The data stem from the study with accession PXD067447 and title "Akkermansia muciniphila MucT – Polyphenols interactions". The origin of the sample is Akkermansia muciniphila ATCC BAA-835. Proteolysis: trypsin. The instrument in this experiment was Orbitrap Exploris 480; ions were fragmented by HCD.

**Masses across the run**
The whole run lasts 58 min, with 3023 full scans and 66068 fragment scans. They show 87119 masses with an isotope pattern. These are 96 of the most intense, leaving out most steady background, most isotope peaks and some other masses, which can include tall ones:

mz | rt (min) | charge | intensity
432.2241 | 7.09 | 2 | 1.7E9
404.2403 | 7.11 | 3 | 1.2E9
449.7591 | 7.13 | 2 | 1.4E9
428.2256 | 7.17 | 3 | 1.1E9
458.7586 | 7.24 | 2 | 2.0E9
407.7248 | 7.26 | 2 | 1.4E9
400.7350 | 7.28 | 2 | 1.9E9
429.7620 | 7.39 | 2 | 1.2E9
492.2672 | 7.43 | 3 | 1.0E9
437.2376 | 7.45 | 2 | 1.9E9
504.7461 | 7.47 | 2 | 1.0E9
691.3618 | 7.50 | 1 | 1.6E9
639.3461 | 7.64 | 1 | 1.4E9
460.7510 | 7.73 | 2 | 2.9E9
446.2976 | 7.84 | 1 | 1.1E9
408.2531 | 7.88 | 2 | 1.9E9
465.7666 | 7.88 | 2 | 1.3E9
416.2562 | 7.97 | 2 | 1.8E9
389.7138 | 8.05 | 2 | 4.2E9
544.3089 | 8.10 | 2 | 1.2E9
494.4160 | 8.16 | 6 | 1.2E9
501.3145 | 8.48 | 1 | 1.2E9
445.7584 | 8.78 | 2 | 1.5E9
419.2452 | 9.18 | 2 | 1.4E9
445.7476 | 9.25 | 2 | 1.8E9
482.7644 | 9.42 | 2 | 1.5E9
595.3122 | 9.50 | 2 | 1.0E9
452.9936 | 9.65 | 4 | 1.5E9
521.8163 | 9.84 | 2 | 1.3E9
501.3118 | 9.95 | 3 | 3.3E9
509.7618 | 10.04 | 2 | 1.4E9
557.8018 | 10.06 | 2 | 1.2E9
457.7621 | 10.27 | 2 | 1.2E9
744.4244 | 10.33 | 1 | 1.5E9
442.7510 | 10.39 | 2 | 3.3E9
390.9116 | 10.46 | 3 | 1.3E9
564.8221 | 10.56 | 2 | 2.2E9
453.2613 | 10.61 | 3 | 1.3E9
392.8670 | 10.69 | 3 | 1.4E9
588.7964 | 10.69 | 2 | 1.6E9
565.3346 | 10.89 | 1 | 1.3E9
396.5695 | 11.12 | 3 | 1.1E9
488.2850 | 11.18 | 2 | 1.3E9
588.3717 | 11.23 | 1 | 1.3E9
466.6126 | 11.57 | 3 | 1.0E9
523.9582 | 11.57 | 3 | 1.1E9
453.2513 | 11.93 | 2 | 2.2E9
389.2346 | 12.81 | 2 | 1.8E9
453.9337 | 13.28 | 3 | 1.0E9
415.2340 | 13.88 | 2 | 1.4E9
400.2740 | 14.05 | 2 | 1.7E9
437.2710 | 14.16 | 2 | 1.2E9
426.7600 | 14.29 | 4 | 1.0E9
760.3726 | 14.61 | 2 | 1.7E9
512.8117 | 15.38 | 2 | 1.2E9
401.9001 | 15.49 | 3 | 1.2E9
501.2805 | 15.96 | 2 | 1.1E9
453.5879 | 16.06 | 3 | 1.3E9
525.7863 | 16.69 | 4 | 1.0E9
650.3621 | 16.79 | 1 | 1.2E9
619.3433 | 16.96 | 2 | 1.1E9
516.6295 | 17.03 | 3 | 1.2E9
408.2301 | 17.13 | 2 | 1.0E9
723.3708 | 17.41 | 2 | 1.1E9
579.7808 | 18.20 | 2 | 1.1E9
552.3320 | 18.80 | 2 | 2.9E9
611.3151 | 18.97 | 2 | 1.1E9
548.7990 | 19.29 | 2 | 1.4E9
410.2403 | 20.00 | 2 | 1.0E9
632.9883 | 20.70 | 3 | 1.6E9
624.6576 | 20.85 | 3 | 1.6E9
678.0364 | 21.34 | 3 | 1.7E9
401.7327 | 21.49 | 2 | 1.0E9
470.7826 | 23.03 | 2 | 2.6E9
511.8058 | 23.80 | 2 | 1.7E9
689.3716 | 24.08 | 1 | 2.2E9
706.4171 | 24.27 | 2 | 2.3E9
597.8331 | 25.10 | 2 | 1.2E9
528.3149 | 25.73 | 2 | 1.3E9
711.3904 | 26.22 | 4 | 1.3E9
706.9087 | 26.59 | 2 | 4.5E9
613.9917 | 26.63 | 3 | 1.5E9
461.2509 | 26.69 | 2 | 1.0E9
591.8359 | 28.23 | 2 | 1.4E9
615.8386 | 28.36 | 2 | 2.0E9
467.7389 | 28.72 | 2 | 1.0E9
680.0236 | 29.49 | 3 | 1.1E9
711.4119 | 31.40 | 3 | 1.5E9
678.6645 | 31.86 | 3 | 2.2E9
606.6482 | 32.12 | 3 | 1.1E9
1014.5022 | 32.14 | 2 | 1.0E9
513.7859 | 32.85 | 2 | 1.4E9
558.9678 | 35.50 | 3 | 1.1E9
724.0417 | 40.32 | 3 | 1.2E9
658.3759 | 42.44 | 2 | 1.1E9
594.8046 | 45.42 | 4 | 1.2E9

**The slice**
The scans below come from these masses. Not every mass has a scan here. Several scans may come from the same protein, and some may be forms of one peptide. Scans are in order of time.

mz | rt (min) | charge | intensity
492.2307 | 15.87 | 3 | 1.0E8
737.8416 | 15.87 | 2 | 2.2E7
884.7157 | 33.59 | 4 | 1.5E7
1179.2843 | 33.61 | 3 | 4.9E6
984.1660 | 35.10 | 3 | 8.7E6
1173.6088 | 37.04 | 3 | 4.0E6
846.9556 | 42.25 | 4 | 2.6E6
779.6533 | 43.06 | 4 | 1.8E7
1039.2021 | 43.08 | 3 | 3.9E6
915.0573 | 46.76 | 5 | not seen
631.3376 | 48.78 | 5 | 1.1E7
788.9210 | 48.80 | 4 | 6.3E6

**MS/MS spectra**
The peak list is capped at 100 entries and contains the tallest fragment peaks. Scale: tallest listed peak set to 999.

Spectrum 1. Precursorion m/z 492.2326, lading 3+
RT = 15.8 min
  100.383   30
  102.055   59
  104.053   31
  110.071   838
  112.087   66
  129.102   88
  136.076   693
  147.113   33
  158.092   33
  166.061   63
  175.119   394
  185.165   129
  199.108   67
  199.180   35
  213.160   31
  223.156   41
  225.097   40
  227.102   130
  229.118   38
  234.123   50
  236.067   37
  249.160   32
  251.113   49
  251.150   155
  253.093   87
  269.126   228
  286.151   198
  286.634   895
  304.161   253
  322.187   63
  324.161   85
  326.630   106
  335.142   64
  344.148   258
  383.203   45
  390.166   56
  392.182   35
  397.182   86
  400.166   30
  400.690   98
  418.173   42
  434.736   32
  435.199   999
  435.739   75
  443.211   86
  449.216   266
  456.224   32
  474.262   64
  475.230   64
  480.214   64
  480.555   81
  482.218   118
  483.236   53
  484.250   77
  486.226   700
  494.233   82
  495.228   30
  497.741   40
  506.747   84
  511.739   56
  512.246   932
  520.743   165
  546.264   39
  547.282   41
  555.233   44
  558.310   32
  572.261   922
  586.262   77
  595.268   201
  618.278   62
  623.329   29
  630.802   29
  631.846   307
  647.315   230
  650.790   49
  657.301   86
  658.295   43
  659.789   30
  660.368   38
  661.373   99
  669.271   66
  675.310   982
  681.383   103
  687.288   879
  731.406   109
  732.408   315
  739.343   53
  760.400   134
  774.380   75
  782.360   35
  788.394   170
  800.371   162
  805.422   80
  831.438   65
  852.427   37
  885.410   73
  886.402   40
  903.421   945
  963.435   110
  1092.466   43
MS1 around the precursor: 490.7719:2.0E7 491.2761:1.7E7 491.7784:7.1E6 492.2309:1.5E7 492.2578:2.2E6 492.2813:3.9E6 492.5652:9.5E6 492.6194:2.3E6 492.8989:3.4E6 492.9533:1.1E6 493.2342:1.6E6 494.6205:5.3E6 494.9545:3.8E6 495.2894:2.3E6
Annotated peaks: 175.119 [y1 +R] | 304.161 [y2 +E] | 435.199 [y3 +M] | 572.261 [y4 +H] | 286.634 [y4(2+)] | 687.288 [y5 +D] | 344.148 [y5(2+)] | 800.371 [y6 +L] | 400.690 [y6(2+)] | 963.435 [y7 +Y] | 482.218 [y7(2+)] | 595.268 [y9(2+) +PE] | 397.182 [y9(3+)] | 449.216 [y10(3+) +R] | 286.151 [b2 +ER] | 383.203 [b3 +P] | 512.246 [b4 +E] | 675.310 [b5 +Y] | 788.394 [b6 +L] | 903.421 [b7 +D] | 520.743 [b8(2+) +H] | 586.262 [b9(2+) +M] | 650.790 [b10(2+) +E] | 158.092 [y1-17] | 418.173 [y3-17] | 555.233 [y4-17] | 669.271 [y5-18] | 335.142 [y5-18(2+)] | 782.360 [y6-18] | 269.126 [b2-17] | 494.233 [b4-18] | 657.301 [b5-18] | 885.410 [b7-18] | 886.402 [b7-17] | 443.211 [b7-18(2+)] | 511.739 [b8-18(2+)] | 102.055 [a1] | 484.250 [a4] | 647.315 [a5] | 760.400 [a6] | 486.226 [p-18(3+)] | 199.108 [int(PE-28)] | 225.097 [int(DH-28)] | 227.102 [int(PE)] | 229.118 [int(LD)] | 253.093 [int(DH)] | 390.166 [int(PEY)] | 392.182 [int(YLD)] | 546.264 [int(RPEY)] | 618.278 [int(PEYLD)] | 104.053 [Imm-M] | 110.071 [Imm-H] | 112.087 [Imm-R-17] | 136.076 [Imm-Y]
Suggested sequence: ERPEYLDHMER (confidence 0.99)

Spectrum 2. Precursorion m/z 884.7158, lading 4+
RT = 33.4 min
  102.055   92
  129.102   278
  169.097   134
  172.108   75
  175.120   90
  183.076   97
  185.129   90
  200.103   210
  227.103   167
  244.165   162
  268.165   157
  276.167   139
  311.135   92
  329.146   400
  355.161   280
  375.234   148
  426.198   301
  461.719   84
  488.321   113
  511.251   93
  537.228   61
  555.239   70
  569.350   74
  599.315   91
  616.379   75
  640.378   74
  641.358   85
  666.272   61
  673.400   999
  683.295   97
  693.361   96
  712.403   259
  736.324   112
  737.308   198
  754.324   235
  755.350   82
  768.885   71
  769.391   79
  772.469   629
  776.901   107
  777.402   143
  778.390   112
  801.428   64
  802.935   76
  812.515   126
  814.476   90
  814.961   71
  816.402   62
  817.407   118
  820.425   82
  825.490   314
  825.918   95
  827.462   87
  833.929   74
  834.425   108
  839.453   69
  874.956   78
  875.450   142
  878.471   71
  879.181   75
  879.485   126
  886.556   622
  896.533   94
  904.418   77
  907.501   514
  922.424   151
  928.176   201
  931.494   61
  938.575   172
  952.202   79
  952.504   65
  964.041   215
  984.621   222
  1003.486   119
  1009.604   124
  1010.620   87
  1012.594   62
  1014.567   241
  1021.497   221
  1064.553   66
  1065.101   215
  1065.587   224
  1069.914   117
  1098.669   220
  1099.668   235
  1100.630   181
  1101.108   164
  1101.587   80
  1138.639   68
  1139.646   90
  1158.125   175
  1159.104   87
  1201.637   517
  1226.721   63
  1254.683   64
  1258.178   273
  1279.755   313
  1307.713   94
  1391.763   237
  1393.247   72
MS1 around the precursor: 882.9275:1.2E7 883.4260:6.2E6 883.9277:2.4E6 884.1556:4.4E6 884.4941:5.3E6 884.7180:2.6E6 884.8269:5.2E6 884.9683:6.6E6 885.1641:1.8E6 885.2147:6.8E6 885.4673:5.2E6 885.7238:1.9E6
Annotated peaks: 244.165 [y2 +PK] | 812.515 [y7] | 1012.594 [y9 +AE] | 1279.755 [y12 +PAV] | 640.378 [y12(2+)] | 814.476 [y15(2+) +GYK] | 907.501 [y17(2+) +GE] | 964.041 [y18(2+) +I] | 1014.567 [y19(2+) +T] | 1065.101 [y20(2+) +T] | 1158.125 [y22(2+) +DA] | 1201.637 [y23(2+) +S] | 801.428 [y23(3+)] | 1258.178 [y24(2+) +I] | 1307.713 [y25(2+) +V] | 1391.763 [y27(2+) +PA] | 928.176 [y27(3+)] | 1069.914 [y31(3+)] | 200.103 [b2 +QA] | 329.146 [b3 +E] | 426.198 [b4 +P] | 555.239 [b5 +E] | 683.295 [b6 +Q] | 922.424 [b9 +APA] | 1021.497 [b10 +V] | 129.102 [y1-18] | 183.076 [b2-17] | 311.135 [b3-18] | 537.228 [b5-18] | 666.272 [b6-17] | 736.324 [b7-18] | 737.308 [b7-17] | 904.418 [b9-18] | 1003.486 [b10-18] | 172.108 [a2] | 268.165 [int(PAV)] | 355.161 [int(PEQ)] | 569.350 [int(PKLVM)] | 102.055 [Imm-E]
Suggested sequence: QAEPEQAPAVISDATTIGEGYKPAVAEPKLVMPK (confidence 0.99)
Probable second peptide in the scan: IAGGKDGIILAEDGNQNVLVGQIVTR (3+, m/z 884.16): 175.120 [y1] | 185.129 [b2] | 276.167 [y2] | 375.234 [y3] | 488.321 [y4] | 599.315 [b7] | 616.379 [y5] | 673.400 [y6] | 712.403 [b8] | 772.469 [y7] | 825.490 [b9] | 938.575 [b10] | 984.621 [y9] | 1009.604 [b11] | 1098.669 [y10] | 1226.721 [y11]

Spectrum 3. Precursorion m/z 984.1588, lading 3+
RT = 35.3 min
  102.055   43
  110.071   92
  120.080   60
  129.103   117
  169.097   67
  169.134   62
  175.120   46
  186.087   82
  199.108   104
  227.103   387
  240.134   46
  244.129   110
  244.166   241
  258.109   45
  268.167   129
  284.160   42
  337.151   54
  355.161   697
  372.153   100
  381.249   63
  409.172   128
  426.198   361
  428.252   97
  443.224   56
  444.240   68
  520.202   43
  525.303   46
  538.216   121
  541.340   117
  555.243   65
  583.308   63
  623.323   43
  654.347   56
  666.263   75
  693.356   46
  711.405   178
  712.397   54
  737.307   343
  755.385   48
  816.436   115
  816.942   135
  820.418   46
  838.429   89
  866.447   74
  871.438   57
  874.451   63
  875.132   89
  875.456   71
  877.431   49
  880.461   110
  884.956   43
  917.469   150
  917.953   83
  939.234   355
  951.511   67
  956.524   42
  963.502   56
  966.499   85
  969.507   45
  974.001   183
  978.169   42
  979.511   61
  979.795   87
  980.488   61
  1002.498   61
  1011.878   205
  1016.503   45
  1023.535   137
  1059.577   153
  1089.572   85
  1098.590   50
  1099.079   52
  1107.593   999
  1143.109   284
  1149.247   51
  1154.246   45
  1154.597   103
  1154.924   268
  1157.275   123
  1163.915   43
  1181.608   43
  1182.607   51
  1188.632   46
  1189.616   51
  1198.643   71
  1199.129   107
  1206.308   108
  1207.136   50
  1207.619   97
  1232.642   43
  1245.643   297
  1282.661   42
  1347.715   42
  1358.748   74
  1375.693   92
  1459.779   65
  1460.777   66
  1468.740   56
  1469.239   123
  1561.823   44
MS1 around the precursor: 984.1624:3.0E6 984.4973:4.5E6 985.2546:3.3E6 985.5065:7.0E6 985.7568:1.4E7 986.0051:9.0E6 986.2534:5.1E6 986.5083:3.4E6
Annotated peaks: 244.166 [y2 +PK] | 444.240 [y4 +AE] | 711.405 [y7 +PAV] | 1059.577 [y10 +GYK] | 1188.632 [y11 +E] | 1245.643 [y12 +G] | 623.323 [y12(2+)] | 1358.748 [y13 +I] | 1459.779 [y14 +T] | 816.436 [y16(2+) +AT] | 917.469 [y18(2+) +SD] | 974.001 [y19(2+) +I] | 1023.535 [y20(2+) +V] | 1107.593 [y22(2+) +PA] | 1143.109 [y23(2+) +A] | 1207.136 [y24(2+) +Q] | 880.461 [y26(3+) +PE] | 409.172 [b4] | 538.216 [b5 +E] | 666.263 [b6 +Q] | 737.307 [b7 +A] | 129.103 [y1-18] | 525.303 [y5-18] | 1098.590 [y22-18(2+)] | 1099.079 [y22-17(2+)] | 1198.643 [y24-17(2+)] | 1375.693 [y27-18(2+)] | 520.202 [b5-18] | 978.169 [p-18(3+)] | 240.134 [int(APA)] | 268.167 [int(PAV)] | 337.151 [int(PEQ-18)] | 355.161 [int(PEQ)] | 381.249 [int(PAVI)] | 426.198 [int(PEQA)] | 583.308 [int(PAVISD)] | 102.055 [Imm-E] | 816.942 [y16(2+) 13C] | 1460.777 [y14 13C]
Suggested sequence: (-17.03)-QAEPEQAPAVISDATTIGEGYKPAVAEPK (confidence 0.99)

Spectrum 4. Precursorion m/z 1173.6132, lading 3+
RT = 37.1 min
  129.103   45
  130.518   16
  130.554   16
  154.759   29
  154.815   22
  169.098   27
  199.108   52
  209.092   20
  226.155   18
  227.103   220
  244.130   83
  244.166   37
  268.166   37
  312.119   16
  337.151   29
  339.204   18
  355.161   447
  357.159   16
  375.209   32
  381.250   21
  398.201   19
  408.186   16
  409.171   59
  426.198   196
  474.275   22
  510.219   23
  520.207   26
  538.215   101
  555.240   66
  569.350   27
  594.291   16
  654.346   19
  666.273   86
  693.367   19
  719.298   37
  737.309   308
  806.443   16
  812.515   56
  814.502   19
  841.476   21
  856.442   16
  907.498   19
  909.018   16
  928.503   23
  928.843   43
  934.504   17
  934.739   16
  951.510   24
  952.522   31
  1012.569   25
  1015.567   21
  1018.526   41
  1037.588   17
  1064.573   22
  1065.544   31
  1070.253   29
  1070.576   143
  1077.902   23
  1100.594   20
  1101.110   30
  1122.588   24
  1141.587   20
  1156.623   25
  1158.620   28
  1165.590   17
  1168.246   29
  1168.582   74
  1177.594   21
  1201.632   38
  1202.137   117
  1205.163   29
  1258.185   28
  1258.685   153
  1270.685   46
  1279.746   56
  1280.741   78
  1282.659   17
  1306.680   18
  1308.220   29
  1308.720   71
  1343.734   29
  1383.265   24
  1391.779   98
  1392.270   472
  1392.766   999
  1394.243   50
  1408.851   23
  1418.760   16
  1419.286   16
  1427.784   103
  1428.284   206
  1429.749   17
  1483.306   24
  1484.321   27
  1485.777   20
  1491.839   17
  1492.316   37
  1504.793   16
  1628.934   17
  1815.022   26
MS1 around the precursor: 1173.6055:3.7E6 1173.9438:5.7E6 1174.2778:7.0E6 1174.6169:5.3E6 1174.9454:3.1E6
Against scan 2, the neutral mass is about 17.02 Da lighter. The peaks in common include scan 2's y2, y7, y12, y17(2+), y23(2+) and y24(2+). Moved by the same mass: that scan's b4 to 409.171, b5 to 538.215, b6 to 666.273.
Annotated peaks: 244.166 [y2 +PK] | 375.209 [y3 +M] | 474.275 [y4 +V] | 812.515 [y7 +PKL] | 1279.746 [y12] | 907.498 [y17(2+)] | 1100.594 [y21(2+)] | 1201.632 [y23(2+) +SD] | 1258.185 [y24(2+) +I] | 312.119 [b3 +(-17.03)-QAE] | 409.171 [b4 +P] | 538.215 [b5 +E] | 666.273 [b6 +Q] | 737.309 [b7 +A] | 129.103 [y1-18] | 226.155 [y2-18] | 1418.760 [y28-17(2+)] | 520.207 [b5-18] | 719.298 [b7-18] | 510.219 [a5] | 1280.741 [y12 13C]
Suggested sequence: (-17.03)-QAEPEQAPAVISDATTIGEGYKPAVAEPKLVMPK (confidence 0.90)

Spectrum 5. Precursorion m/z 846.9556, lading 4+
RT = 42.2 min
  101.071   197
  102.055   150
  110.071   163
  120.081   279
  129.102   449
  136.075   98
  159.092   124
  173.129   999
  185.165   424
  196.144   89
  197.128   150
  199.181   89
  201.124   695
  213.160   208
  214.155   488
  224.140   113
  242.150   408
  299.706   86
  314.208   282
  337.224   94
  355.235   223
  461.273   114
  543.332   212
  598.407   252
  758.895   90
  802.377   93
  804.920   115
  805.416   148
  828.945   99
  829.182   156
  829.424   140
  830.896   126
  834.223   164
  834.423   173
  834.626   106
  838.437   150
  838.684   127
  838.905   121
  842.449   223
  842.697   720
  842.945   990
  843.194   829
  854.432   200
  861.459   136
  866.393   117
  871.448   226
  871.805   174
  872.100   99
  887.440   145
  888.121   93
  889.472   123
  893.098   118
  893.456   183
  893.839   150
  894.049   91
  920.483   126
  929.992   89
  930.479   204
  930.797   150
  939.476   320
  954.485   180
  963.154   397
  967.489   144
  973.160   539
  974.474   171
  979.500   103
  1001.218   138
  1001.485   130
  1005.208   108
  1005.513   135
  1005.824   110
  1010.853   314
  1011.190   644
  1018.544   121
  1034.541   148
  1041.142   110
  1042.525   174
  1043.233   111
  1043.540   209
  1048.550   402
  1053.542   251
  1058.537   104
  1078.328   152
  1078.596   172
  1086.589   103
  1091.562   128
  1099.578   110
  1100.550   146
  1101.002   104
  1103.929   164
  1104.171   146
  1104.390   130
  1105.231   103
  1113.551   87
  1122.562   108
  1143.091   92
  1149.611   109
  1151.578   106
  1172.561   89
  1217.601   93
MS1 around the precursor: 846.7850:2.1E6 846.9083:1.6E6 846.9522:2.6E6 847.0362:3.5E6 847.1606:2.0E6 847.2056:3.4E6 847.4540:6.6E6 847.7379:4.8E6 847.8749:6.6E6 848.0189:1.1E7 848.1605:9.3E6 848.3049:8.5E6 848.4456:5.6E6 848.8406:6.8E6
Annotated peaks: 543.332 [y9(2+)] | 804.920 [y13(2+)] | 861.459 [y14(2+) +L] | 929.992 [y15(2+) +H] | 1058.537 [y17(2+) +QE] | 1151.578 [y18(2+) +W] | 854.432 [y20(3+) +KM] | 930.479 [y22(3+) +ID] | 973.160 [y24(3+) +GA] | 1010.853 [y25(3+) +L] | 1048.550 [y26(3+) +I] | 242.150 [b2 +QI] | 355.235 [b3 +I] | 224.140 [b2-18] | 337.224 [b3-18] | 101.071 [a1] | 214.155 [a2] | 842.449 [p-18(4+)] | 842.697 [p-17(4+)] | 102.055 [Imm-E] | 110.071 [Imm-H] | 136.075 [Imm-Y] | 159.092 [Imm-W] | 805.416 [y13(2+) 13C] | 842.945 [p-17(4+) 13C] | 843.194 [p-17(4+) 13C2] | 1011.190 [y25(3+) 13C]
Suggested sequence: QIILGAIDKMWQEHLYNMDSLREGVRLR (confidence 0.90)

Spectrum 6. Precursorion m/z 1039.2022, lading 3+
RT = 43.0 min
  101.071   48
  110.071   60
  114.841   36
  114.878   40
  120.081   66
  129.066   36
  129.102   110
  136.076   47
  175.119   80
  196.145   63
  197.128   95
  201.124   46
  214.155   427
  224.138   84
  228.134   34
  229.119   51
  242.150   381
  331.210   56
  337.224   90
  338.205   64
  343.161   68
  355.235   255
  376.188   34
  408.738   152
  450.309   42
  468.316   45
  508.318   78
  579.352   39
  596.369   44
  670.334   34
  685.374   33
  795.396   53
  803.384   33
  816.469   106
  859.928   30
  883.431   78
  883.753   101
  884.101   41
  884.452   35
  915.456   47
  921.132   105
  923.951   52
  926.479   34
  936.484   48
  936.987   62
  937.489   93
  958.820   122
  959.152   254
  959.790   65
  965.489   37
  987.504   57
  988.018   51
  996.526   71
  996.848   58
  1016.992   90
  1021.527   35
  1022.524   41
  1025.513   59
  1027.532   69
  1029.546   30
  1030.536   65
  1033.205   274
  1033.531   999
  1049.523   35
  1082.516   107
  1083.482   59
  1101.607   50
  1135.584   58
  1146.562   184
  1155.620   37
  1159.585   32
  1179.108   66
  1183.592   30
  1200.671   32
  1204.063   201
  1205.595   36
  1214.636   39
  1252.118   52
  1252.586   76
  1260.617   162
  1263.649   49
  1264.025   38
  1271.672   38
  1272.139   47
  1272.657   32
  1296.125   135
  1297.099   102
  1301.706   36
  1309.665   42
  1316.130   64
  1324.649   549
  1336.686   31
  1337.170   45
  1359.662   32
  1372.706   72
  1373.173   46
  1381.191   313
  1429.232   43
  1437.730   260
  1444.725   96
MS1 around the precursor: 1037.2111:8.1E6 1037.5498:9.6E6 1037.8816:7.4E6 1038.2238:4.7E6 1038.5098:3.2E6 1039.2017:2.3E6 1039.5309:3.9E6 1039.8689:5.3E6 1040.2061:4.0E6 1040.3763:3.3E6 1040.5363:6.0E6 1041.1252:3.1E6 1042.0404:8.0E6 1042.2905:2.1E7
Against scan 5, this peptide measures about 269.21 Da lighter. Recurring here: that scan's b2 and b3. Shifted by that mass, divided by the ion's charge: scan 5's y9(2+) to 408.738 (y7(2+) here), y15(2+) to 795.396 (y13(2+) here), y17(2+) to 923.951 (y15(2+) here), y18(2+) to 1016.992 (y16(2+) here), y25(3+) to 921.132 (y23(3+) here).
Annotated peaks: 175.119 [y1 +R] | 331.210 [y3 +GV] | 816.469 [y7] | 408.738 [y7(2+)] | 670.334 [y11(2+)] | 795.396 [y13(2+) +HL] | 859.928 [y14(2+) +E] | 923.951 [y15(2+) +Q] | 1016.992 [y16(2+) +W] | 1082.516 [y17(2+) +M] | 1146.562 [y18(2+) +K] | 1204.063 [y19(2+) +D] | 1260.617 [y20(2+) +I] | 1296.125 [y21(2+) +A] | 1324.649 [y22(2+) +G] | 1381.191 [y23(2+) +L] | 921.132 [y23(3+)] | 1437.730 [y24(2+) +I] | 958.820 [y24(3+)] | 242.150 [b2 +QI] | 355.235 [b3 +I] | 468.316 [b4 +L] | 596.369 [b6 +GA] | 1027.532 [b17(2+)] | 1252.118 [y20-17(2+)] | 1316.130 [y22-17(2+)] | 1429.232 [y24-17(2+)] | 224.138 [b2-18] | 337.224 [b3-18] | 338.205 [b3-17] | 450.309 [b4-18] | 508.318 [b5-17] | 579.352 [b6-17] | 101.071 [a1] | 214.155 [a2] | 1033.205 [p-18(3+)] | 1033.531 [p-17(3+)] | 129.066 [int(GA)] | 201.124 [int(SL)] | 229.119 [int(ID)] | 110.071 [Imm-H] | 136.076 [Imm-Y] | 959.152 [y24(3+) 13C]
Suggested sequence: QIILGAIDKMWQEHLYNMDSLREGVR (confidence 0.99)

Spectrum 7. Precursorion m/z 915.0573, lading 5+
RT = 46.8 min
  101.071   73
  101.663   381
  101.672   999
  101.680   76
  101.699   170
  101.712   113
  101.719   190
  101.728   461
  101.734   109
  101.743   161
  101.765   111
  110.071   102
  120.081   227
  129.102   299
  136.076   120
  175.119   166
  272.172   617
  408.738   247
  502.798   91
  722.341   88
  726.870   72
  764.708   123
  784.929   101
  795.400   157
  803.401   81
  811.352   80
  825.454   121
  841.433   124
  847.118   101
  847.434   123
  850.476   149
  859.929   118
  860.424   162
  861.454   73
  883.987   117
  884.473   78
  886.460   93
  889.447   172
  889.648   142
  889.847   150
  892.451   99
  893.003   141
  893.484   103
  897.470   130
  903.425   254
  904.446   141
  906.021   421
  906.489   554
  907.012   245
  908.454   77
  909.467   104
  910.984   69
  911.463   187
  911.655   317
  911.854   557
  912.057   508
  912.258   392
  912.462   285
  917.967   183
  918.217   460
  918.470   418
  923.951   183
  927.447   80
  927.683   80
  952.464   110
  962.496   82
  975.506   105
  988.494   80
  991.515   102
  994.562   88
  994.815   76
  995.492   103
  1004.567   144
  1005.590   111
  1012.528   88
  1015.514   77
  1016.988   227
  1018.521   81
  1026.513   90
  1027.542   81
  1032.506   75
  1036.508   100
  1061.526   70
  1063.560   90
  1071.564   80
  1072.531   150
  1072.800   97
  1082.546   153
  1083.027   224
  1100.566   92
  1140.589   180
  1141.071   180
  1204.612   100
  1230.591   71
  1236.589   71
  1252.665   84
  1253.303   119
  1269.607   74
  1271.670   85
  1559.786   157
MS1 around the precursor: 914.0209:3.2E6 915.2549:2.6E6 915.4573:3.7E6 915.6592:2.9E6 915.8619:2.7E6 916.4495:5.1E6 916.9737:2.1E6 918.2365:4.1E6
Against scan 6, this peptide measures about 1455.67 Da heavier. The peaks in common include that scan's y1, y7(2+), y13(2+), y14(2+), y15(2+) and y16(2+).
Annotated peaks: 175.119 [y1 +R] | 408.738 [y7(2+)] | 726.870 [y12(2+)] | 795.400 [y13(2+) +H] | 859.929 [y14(2+) +E] | 923.951 [y15(2+) +Q] | 1016.988 [y16(2+) +W] | 764.708 [y18(3+) +KM] | 903.425 [b7] | 962.496 [b15(2+)] | 1026.513 [b17(2+) +GA] | 1140.589 [b19(2+) +ID] | 1204.612 [b20(2+) +K] | 994.815 [b24(3+)] | 911.463 [p-18(5+)] | 911.655 [p-17(5+)] | 101.071 [Imm-Q] | 110.071 [Imm-H] | 136.076 [Imm-Y] | 860.424 [y14(2+) 13C] | 911.854 [p-17(5+) 13C] | 912.057 [p-17(5+) 13C2] | 912.258 [p-17(5+) 13C3]
Suggested sequence: ERPEYLDHMERQIILGAIDKMWQEHLYNMDSLREGVR (confidence 0.90)

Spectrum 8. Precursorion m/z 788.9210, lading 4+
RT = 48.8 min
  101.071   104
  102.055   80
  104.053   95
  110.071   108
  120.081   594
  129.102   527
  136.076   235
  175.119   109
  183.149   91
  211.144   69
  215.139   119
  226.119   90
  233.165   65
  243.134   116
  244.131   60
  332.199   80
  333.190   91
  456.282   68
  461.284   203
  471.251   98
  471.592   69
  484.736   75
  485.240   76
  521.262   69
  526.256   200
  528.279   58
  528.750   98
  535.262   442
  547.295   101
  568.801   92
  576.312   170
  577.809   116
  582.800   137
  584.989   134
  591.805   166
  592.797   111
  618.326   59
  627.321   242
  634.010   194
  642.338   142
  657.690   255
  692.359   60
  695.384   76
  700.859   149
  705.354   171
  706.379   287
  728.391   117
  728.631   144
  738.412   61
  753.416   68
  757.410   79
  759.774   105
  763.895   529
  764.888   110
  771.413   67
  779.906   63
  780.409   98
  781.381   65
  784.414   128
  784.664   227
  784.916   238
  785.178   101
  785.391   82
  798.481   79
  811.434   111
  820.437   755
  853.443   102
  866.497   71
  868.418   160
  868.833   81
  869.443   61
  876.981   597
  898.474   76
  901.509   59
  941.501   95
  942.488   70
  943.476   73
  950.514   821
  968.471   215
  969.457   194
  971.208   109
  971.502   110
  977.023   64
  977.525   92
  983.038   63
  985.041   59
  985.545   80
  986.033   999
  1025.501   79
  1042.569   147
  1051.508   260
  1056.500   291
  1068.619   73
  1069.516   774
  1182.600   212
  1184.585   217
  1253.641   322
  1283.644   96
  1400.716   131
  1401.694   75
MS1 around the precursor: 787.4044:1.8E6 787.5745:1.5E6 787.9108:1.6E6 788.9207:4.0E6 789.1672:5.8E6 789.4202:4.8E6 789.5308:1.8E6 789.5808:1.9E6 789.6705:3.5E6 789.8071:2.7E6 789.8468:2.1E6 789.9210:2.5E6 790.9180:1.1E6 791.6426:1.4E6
Annotated peaks: 175.119 [y1 +R] | 333.190 [y3 +AS] | 461.284 [y4 +K] | 576.312 [y5 +D] | 705.354 [y6 +E] | 868.418 [y7 +Y] | 969.457 [y8 +T] | 485.240 [y8(2+)] | 1056.500 [y9 +S] | 528.750 [y9(2+)] | 1184.585 [y10 +K] | 592.797 [y10(2+)] | 642.338 [y11(2+) +V] | 706.379 [y12(2+) +K] | 471.251 [y12(3+)] | 763.895 [y13(2+) +D] | 820.437 [y14(2+) +I] | 547.295 [y14(3+)] | 876.981 [y15(2+) +L] | 584.989 [y15(3+)] | 950.514 [y16(2+) +F] | 634.010 [y16(3+)] | 986.033 [y17(2+) +A] | 657.690 [y17(3+)] | 1042.569 [y18(2+) +I] | 695.384 [y18(3+)] | 728.391 [y25(4+)] | 243.134 [b2 +LE] | 528.279 [b4 +ER] | 738.412 [b6 +PI] | 853.443 [b7 +D] | 968.471 [b8 +D] | 484.736 [b8(2+)] | 1069.516 [b9 +T] | 535.262 [b9(2+)] | 1182.600 [b10 +I] | 591.805 [b10(2+)] | 1253.641 [b11 +A] | 627.321 [b11(2+)] | 1400.716 [b12 +F] | 700.859 [b12(2+)] | 985.041 [b17(2+)] | 811.434 [y14-18(2+)] | 941.501 [y16-18(2+)] | 977.023 [y17-18(2+)] | 977.525 [y17-17(2+)] | 1051.508 [b9-18] | 526.256 [b9-18(2+)] | 582.800 [b10-18(2+)] | 215.139 [a2] | 784.414 [p-18(4+)] | 784.664 [p-17(4+)] | 183.149 [int(PI-28)] | 211.144 [int(PI)] | 244.131 [int(DK)] | 332.199 [int(IAF)] | 456.282 [int(IDKV)] | 102.055 [Imm-E] | 120.081 [Imm-F] | 136.076 [Imm-Y] | 784.916 [p-17(4+) 13C] | 985.545 [b17(2+) 13C]
Suggested sequence: LEERPIDDTIAFLIDKVKSTYEDKASR (confidence 0.99)

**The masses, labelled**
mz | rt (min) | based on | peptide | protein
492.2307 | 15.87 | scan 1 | ERPEYLDHMER | secA
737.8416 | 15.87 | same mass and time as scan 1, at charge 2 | ERPEYLDHMER | secA
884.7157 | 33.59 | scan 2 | QAEPEQAPAVISDATTIGEGYKPAVAEPKLVMPK | secA
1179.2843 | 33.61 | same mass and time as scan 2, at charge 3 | QAEPEQAPAVISDATTIGEGYKPAVAEPKLVMPK | secA
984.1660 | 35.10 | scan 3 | (-17.03)-QAEPEQAPAVISDATTIGEGYKPAVAEPK | secA
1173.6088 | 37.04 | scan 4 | (-17.03)-QAEPEQAPAVISDATTIGEGYKPAVAEPKLVMPK | secA
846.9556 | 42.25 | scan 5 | QIILGAIDKMWQEHLYNMDSLREGVRLR | secA
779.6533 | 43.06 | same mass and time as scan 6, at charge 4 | QIILGAIDKMWQEHLYNMDSLREGVR | secA
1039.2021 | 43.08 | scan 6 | QIILGAIDKMWQEHLYNMDSLREGVR | secA
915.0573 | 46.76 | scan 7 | ERPEYLDHMERQIILGAIDKMWQEHLYNMDSLREGVR | secA
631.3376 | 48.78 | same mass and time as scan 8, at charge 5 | LEERPIDDTIAFLIDKVKSTYEDKASR | secA
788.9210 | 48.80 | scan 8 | LEERPIDDTIAFLIDKVKSTYEDKASR | secA

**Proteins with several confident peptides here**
- Scans 1, 2, 3, 4, 5, 6, 7 and 8: 7 peptides of Protein translocase subunit SecA (secA, B2UPV6). These scans cover residues 869-934 and 1032-1065 of its 1117 residues.